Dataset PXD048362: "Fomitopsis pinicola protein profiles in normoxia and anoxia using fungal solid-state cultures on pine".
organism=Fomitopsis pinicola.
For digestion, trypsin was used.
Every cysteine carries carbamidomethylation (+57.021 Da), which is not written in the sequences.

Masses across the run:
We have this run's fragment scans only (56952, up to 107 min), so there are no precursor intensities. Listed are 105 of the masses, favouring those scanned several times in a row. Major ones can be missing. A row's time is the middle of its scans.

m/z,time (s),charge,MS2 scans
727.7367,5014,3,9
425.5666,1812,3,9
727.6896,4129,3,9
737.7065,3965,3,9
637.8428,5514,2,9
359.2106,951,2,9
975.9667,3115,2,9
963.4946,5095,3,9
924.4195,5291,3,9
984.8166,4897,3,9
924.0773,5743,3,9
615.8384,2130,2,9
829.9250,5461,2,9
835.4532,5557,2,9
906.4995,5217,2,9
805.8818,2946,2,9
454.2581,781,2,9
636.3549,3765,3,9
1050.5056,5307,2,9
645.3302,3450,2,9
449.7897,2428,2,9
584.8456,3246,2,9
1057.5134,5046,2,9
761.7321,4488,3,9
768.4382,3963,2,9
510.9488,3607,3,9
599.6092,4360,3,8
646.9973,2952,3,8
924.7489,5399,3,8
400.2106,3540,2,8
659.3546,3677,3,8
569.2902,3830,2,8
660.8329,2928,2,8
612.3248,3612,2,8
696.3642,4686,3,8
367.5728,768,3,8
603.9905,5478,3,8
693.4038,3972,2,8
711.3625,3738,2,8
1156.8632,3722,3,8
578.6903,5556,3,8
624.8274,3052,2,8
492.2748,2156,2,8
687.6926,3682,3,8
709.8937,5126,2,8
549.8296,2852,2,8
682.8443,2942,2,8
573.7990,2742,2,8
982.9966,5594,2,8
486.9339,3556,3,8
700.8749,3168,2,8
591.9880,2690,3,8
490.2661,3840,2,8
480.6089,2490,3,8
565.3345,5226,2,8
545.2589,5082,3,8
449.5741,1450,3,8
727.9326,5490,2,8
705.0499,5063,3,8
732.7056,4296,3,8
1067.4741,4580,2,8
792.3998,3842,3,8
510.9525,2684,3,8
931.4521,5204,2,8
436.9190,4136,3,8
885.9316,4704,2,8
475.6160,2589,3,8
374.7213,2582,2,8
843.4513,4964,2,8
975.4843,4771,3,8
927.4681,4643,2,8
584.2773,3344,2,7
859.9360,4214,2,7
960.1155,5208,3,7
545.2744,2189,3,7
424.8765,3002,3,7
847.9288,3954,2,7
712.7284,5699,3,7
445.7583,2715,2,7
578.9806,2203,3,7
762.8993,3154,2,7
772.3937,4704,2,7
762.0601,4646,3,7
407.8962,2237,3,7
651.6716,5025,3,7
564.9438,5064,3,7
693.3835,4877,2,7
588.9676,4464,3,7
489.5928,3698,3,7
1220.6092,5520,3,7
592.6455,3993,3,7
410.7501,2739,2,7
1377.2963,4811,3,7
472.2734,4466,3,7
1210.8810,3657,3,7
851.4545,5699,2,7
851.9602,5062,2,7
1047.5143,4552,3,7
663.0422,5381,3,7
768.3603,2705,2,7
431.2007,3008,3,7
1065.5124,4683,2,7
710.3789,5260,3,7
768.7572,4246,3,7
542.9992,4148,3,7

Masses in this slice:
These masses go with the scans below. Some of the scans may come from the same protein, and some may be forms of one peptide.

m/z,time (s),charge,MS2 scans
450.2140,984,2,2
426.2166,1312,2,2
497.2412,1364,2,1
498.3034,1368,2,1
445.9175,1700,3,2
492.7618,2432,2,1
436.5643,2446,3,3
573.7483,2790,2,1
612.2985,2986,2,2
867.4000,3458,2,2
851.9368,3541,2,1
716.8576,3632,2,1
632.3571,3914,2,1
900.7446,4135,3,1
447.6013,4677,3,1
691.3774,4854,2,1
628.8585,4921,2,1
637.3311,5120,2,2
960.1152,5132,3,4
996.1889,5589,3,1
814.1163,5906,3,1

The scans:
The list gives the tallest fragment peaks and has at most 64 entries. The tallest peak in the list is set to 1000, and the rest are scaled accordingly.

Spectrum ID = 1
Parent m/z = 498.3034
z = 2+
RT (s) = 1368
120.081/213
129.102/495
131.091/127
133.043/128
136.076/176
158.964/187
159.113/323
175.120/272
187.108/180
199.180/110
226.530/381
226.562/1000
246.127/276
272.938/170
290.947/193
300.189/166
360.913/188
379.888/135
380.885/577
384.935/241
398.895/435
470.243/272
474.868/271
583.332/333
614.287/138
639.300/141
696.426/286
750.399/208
Shortlist:
1) SVIILHSAR	near certain, 99%
Source protein: Cytochrome P450 (FOMPIDRAFT_85043, S8FI31, Fomitopsis schrenkii)
Peak assignments:
  159.11 a2
  175.12 y1
  187.11 b2
  300.19 b3
  470.24 y4
  583.33 y5
  696.43 y6

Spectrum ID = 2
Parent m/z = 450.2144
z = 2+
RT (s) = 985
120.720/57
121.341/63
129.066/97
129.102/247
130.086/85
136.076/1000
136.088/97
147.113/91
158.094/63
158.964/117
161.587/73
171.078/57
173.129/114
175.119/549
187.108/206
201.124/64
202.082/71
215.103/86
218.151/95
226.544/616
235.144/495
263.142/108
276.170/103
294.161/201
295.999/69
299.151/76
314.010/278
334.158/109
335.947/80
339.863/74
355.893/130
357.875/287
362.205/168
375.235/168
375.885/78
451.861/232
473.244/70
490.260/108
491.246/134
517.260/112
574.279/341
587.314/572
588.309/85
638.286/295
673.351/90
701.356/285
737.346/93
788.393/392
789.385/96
Shortlist: unassigned

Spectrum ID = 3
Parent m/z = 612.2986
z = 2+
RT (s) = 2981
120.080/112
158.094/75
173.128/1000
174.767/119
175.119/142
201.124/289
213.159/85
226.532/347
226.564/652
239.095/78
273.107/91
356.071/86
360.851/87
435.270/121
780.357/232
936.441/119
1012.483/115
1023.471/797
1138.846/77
Shortlist:
1) TVSGVDDDFIR	near certain, 99%
Source protein: Cytochrome P450 (FOMPIDRAFT_85043, S8FI31, Fomitopsis schrenkii)
Peak assignments:
  120.08 Imm-F
  158.09 y1-NH3
  173.13 a2
  175.12 y1
  201.12 b2
  435.27 y3
  780.36 y6
  936.44 y8
  1023.47 y9

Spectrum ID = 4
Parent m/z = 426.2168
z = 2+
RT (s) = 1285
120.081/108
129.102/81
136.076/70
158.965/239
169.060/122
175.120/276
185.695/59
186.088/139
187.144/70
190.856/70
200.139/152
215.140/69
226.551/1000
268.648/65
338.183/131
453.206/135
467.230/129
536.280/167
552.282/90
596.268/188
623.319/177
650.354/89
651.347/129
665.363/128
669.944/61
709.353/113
Shortlist:
1) AALEEYR	near certain, 99%
Source protein: Uncharacterized protein (FOMPIDRAFT_1038295, S8DTN6, Fomitopsis schrenkii)
Peak assignments:
  136.08 Imm-Y
  175.12 y1
  338.18 y2
  467.23 y3
  596.27 y4
  709.35 y5

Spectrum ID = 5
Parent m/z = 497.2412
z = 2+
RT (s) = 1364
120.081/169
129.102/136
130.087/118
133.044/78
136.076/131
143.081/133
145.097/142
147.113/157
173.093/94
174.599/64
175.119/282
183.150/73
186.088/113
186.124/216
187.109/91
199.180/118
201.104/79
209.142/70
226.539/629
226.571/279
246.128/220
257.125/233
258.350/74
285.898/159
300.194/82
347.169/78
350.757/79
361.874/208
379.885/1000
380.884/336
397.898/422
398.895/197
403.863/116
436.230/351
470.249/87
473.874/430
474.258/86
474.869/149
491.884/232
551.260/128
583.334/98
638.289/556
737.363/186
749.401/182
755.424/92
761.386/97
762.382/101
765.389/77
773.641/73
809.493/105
Shortlist:
1) AANVSDFGGR	near certain, 99%
Source protein: Replication protein A subunit (FOMPIDRAFT_1147992, S8E2K2, Fomitopsis schrenkii)
Peak assignments:
  120.08 Imm-F
  143.08 b2
  175.12 y1
  257.13 b3
  436.23 y4
  551.26 y5
  638.29 y6
  737.36 y7

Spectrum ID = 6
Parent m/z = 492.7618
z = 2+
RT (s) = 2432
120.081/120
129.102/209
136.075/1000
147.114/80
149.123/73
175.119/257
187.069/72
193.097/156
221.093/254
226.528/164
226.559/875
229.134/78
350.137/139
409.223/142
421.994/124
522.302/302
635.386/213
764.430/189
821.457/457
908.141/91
Shortlist:
1) YGEIIYAR	near certain, 99%
Source protein: Cytochrome P450 (FOMPIDRAFT_85043, S8FI31, Fomitopsis schrenkii)
Peak assignments:
  136.08 Imm-Y
  175.12 y1
  193.10 a2
  221.09 b2
  350.14 b3
  409.22 y3
  522.30 y4
  635.39 y5
  764.43 y6
  821.46 y7

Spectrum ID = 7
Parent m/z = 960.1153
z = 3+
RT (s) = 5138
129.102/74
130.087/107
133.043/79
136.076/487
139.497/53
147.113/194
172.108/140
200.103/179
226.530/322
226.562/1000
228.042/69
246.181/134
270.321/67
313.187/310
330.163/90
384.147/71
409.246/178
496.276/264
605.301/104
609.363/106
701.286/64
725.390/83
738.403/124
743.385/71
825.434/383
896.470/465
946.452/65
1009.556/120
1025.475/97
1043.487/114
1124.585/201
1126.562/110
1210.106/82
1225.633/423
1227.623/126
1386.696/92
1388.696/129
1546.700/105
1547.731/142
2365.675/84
Shortlist: unknown
A peptide near this m/z would explain some peaks: QAILSETGGGETTSCYTDLASELSYVK/3 at m/z 960.79, with y1 147.11, b2 200.10, y2 246.18, b3 313.19, y3 409.25, y4 496.28, y5 609.36, y6 738.40, y7 825.43, y8 896.47, y9 1009.56, y10 1124.59, y11 1225.63, y12 1388.70

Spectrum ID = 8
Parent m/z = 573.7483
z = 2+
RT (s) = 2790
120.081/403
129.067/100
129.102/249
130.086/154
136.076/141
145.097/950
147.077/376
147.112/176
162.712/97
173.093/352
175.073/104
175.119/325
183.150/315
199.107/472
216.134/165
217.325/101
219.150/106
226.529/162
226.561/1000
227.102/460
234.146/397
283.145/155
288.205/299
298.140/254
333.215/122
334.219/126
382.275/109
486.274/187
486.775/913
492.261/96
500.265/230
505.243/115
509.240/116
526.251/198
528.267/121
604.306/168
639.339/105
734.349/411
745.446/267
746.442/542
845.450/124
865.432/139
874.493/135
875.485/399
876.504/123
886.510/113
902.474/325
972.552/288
Shortlist: unknown

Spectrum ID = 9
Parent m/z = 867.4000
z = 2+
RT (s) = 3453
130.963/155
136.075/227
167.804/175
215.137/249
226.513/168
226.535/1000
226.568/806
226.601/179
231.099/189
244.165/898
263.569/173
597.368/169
Shortlist:
1) LTEDDEYQGYYIPK	toss-up, 60%
Source protein: Cytochrome P450 (FOMPIDRAFT_85043, S8FI31, Fomitopsis schrenkii), if the peptide is right
Peak assignments:
  136.08 Imm-Y
  215.14 b2
  244.17 y2

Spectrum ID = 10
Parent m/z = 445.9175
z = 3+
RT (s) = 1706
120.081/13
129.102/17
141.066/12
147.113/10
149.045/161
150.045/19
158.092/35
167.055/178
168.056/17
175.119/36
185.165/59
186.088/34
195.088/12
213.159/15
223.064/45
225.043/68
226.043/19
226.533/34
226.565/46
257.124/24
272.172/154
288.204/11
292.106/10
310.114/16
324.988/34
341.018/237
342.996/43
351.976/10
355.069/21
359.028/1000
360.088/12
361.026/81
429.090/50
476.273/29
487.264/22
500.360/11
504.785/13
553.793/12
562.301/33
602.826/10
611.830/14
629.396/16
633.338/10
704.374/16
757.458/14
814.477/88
Shortlist: none found

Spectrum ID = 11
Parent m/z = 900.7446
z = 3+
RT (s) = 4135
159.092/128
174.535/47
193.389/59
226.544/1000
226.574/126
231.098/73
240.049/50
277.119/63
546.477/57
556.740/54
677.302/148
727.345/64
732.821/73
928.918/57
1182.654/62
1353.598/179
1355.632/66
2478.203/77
Shortlist:
1) TEWEQGIFEVQPGDEDIHTANER	toss-up, 60%
Source protein: Argininosuccinate lyase (FOMPIDRAFT_1110671, S8ET75, Fomitopsis schrenkii), if the peptide is right
Peak assignments:
  159.09 Imm-W
  231.10 b2
  677.30 y12++
  727.35 y6
  732.82 y13-NH3++
  928.92 y16++
  1353.60 y12

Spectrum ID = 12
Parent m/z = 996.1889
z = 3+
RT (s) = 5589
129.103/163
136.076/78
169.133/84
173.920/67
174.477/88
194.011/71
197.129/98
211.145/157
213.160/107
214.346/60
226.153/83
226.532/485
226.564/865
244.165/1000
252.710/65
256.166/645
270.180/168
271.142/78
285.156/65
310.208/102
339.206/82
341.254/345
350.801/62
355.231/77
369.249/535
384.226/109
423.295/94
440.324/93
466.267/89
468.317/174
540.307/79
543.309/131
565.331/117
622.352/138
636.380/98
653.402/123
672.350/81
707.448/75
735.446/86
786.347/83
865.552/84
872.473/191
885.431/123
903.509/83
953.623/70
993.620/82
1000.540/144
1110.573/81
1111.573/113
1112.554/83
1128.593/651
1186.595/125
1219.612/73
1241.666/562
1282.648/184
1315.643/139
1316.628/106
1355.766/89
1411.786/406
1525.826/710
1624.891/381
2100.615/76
Shortlist:
1) IPVITDASYEEIIVKEPLTLEEEAER	toss-up, 60%
Source protein: Thioredoxin domain-containing protein (FOMPIDRAFT_1125901, S8E0Q6, Fomitopsis schrenkii), if the peptide is right
Peak assignments:
  136.08 Imm-Y
  211.15 b2
  310.21 b3
  423.30 b4
  1186.60 y10
  1282.65 y22++
  1315.64 y11
  1525.83 b14-H2O
Looks chimeric with: VGVIVNGLIQQSIEEAVPK/2 at m/z 997.07, with y2 244.17, b3 256.17, b4 369.25, b5 468.32, b9 865.55, y8 872.47, y9 1000.54, y10 1128.59, y13 1411.79, y15 1624.89

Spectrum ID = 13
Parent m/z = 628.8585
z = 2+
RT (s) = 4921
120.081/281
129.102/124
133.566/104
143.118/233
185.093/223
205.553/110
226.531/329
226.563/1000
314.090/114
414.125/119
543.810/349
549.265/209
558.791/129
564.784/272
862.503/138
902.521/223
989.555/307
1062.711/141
Shortlist:
1) GLPSLDSVDLLK	very likely, 90%
Source protein: Protein kinase domain-containing protein (FOMPIDRAFT_1151318, S8DRZ7, Fomitopsis schrenkii)
Peak assignments:
  129.10 y1-H2O
  143.12 a2
  543.81 y10++
  902.52 y8
  989.56 y9

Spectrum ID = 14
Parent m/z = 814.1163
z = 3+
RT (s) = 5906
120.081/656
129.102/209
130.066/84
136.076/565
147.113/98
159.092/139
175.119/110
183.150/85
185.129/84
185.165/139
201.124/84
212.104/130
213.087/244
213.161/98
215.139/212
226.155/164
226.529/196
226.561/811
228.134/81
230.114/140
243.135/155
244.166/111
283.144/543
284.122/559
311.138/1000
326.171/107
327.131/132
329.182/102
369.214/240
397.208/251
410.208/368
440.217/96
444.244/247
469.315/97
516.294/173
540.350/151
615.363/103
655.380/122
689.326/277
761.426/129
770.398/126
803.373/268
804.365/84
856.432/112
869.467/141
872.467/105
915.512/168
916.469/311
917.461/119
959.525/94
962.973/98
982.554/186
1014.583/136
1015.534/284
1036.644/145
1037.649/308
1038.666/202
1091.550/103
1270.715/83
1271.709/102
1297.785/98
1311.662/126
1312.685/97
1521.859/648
Shortlist:
1) YFVLPDALPLDTLLVDDAPKPK	near certain, 99%
Source protein: Small nuclear ribonucleoprotein Sm D1 (FOMPIDRAFT_1033080, S8DQN3, Fomitopsis schrenkii)
Peak assignments:
  120.08 Imm-F
  129.10 y1-H2O
  136.08 Imm-Y
  147.11 y1
  226.16 y2-H2O
  244.17 y2
  283.14 a2
  284.12 internal-PDA
  311.14 b2
  326.17 internal-LPD
  397.21 internal-LPDA
  410.21 b3
  469.32 y4
  540.35 y5
  655.38 y6
  761.43 y14++
  770.40 y7
  869.47 y8
  959.53 y18++
  982.55 y9
  1521.86 y14

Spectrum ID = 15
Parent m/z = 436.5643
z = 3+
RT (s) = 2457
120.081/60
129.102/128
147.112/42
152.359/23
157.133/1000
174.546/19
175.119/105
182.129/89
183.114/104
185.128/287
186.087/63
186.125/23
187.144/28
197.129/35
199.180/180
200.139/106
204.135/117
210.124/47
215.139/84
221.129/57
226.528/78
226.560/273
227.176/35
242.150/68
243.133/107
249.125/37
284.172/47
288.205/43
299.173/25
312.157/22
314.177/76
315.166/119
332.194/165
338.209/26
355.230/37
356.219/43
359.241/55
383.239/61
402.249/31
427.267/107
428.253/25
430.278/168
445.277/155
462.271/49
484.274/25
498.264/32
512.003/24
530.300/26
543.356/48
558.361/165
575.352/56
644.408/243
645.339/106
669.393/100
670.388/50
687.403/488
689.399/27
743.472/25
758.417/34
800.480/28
Shortlist:
1) AKNLEFADMIR	toss-up, 55%
Source protein: Cytoskeleton assembly control protein (DAEQUDRAFT_16941, A0A165UJH6, Daedalea quercina), if the peptide is right
Peak assignments:
  120.08 Imm-F
  175.12 y1
  182.13 b2-H2O
  183.11 b2-NH3
  200.14 b2
  210.12 y3++
  288.21 y2
  314.18 b3
  427.27 b4
Looks chimeric with: AIELLQGK/2 at m/z 436.27, with y1 147.11, b2 185.13, y2 204.14, y3 332.19, y4 445.28, y5 558.36, y6 687.40

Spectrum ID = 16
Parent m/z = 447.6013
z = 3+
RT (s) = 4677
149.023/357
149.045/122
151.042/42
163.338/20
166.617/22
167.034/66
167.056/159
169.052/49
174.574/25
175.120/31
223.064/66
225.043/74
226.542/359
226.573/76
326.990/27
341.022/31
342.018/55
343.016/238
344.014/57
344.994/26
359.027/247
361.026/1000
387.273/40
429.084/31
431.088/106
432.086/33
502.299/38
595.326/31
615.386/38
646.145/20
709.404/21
Shortlist:
1) EVDRLLLDLVR	very likely, 90%
Source protein: Cytochrome P450 (FOMPIDRAFT_85043, S8FI31, Fomitopsis schrenkii)
Peak assignments:
  175.12 y1
  387.27 y3
  502.30 y4
  595.33 b5-H2O
  615.39 y5

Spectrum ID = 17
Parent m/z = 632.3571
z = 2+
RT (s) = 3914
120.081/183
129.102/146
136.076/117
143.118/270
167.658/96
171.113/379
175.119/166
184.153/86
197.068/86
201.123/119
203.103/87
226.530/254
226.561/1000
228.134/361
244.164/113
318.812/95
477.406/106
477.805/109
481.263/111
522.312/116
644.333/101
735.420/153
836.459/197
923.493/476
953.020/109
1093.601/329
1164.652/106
Shortlist:
1) VAGLSTNVSFLR	near certain, 99%
Source protein: Uncharacterized protein (FOMPIDRAFT_1038295, S8DTN6, Fomitopsis schrenkii)
Peak assignments:
  120.08 Imm-F
  143.12 a2
  171.11 b2
  175.12 y1
  201.12 internal-LS
  228.13 b3
  522.31 y4
  735.42 y6
  836.46 y7
  923.49 y8
  1093.60 y10
  1164.65 y11

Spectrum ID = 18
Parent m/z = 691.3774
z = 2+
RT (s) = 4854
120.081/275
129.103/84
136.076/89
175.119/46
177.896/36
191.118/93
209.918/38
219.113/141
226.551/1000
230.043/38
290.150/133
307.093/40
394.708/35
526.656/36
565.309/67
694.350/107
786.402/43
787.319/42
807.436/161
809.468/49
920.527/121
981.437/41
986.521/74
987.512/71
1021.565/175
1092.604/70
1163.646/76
Shortlist:
1) FAAATILEIGYGR	near certain, 99%
Source protein: Cytochrome P450 (FOMPIDRAFT_85043, S8FI31, Fomitopsis schrenkii)
Peak assignments:
  120.08 Imm-F
  136.08 Imm-Y
  175.12 y1
  191.12 a2
  219.11 b2
  290.15 b3
  565.31 y5
  694.35 y6
  807.44 y7
  920.53 y8
  1021.57 y9
  1092.60 y10
  1163.65 y11

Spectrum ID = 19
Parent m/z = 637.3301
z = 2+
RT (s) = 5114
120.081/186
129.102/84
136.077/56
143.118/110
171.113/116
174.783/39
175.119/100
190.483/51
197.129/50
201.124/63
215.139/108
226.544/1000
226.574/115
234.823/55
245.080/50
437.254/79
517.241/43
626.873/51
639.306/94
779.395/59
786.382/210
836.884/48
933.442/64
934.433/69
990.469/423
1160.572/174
Shortlist:
1) IGIGFFSDVYR	near certain, 99%
Source protein: Protein kinase domain-containing protein (FOMPIDRAFT_1151318, S8DRZ7, Fomitopsis schrenkii)
Peak assignments:
  120.08 Imm-F
  136.08 Imm-Y
  143.12 a2
  171.11 b2
  175.12 y1
  437.25 y3
  639.31 y5
  786.38 y6
  933.44 y7
  990.47 y8
  1160.57 y10

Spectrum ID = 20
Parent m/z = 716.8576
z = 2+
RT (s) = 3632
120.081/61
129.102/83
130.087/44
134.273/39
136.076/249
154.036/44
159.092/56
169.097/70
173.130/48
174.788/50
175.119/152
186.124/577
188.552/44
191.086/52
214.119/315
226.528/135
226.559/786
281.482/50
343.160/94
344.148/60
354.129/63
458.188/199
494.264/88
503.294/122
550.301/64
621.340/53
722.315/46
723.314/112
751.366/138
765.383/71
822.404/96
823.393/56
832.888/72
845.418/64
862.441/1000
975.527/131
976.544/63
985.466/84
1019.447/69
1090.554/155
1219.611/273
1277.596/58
Shortlist:
1) NVEDIPFDTVQR	near certain, 99%
Source protein: Cytochrome P450 (FOMPIDRAFT_85043, S8FI31, Fomitopsis schrenkii)
Peak assignments:
  120.08 Imm-F
  175.12 y1
  186.12 a2
  214.12 b2
  343.16 b3
  344.15 internal-VED
  458.19 b4
  503.29 y4
  765.38 y6
  845.42 y7-NH3
  862.44 y7
  975.53 y8
  1090.55 y9

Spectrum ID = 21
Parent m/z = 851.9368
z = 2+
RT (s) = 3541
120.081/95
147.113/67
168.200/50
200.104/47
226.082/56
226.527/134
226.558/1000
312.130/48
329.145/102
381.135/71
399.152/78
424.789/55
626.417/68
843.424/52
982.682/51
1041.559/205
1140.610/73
Shortlist:
1) QAESFVGDDQPVVAIK	very likely, 90%
Source protein: Replication protein A subunit (FOMPIDRAFT_1147992, S8E2K2, Fomitopsis schrenkii)
Peak assignments:
  120.08 Imm-F
  147.11 y1
  200.10 b2
  329.15 b3
  399.15 b4-NH3
  626.42 y6
  843.42 prec-NH3++
  1041.56 y10
  1140.61 y11

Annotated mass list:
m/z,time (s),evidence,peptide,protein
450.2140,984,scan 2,unknown,-
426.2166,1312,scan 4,AALEEYR,Uncharacterized protein (S8DTN6)
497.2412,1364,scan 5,AANVSDFGGR,Replication protein A subunit (S8E2K2)
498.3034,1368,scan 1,SVIILHSAR,Cytochrome P450 (S8FI31)
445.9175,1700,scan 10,unknown,-
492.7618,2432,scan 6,YGEIIYAR,Cytochrome P450 (S8FI31)
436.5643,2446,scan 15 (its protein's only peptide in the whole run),AKNLEFADMIR (uncertain),"Cytoskeleton assembly control protein (A0A165UJH6), if the peptide is right (rests on one peptide)"
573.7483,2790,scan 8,unknown,-
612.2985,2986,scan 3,TVSGVDDDFIR,Cytochrome P450 (S8FI31)
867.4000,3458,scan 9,LTEDDEYQGYYIPK (uncertain),"Cytochrome P450 (S8FI31), if the peptide is right"
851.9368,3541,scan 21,QAESFVGDDQPVVAIK,Replication protein A subunit (S8E2K2)
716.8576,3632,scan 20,NVEDIPFDTVQR,Cytochrome P450 (S8FI31)
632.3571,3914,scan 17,VAGLSTNVSFLR,Uncharacterized protein (S8DTN6)
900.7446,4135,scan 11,TEWEQGIFEVQPGDEDIHTANER (uncertain),"Argininosuccinate lyase (S8ET75), if the peptide is right"
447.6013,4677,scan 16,EVDRLLLDLVR,Cytochrome P450 (S8FI31)
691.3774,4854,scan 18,FAAATILEIGYGR,Cytochrome P450 (S8FI31)
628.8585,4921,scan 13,GLPSLDSVDLLK,Protein kinase domain-containing protein (S8DRZ7)
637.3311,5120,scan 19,IGIGFFSDVYR,Protein kinase domain-containing protein (S8DRZ7)
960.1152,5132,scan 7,unknown,-
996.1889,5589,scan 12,IPVITDASYEEIIVKEPLTLEEEAER (uncertain),"Thioredoxin domain-containing protein (S8E0Q6), if the peptide is right"
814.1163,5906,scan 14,YFVLPDALPLDTLLVDDAPKPK,Small nuclear ribonucleoprotein Sm D1 (S8DQN3)

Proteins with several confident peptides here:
- Scans 1, 3, 6, 16, 18 and 20: 6 peptides of Cytochrome P450 (FOMPIDRAFT_85043, S8FI31, Fomitopsis schrenkii). These scans cover residues 65-72, 77-85, 153-163, 175-198 and 251-262 of its 525 residues. Scan 9 may belong here too.
- Scans 4 and 17: 2 peptides of Uncharacterized protein (FOMPIDRAFT_1038295, S8DTN6, Fomitopsis schrenkii). These scans cover residues 455-473 of its 750 residues.
- Scans 5 and 21: 2 peptides of Replication protein A subunit (FOMPIDRAFT_1147992, S8E2K2, Fomitopsis schrenkii). These scans cover residues 350-375 of its 606 residues.
- Scans 13 and 19: 2 peptides of Protein kinase domain-containing protein (FOMPIDRAFT_1151318, S8DRZ7, Fomitopsis schrenkii). These scans cover residues 413-423 and 493-504 of its 1059 residues.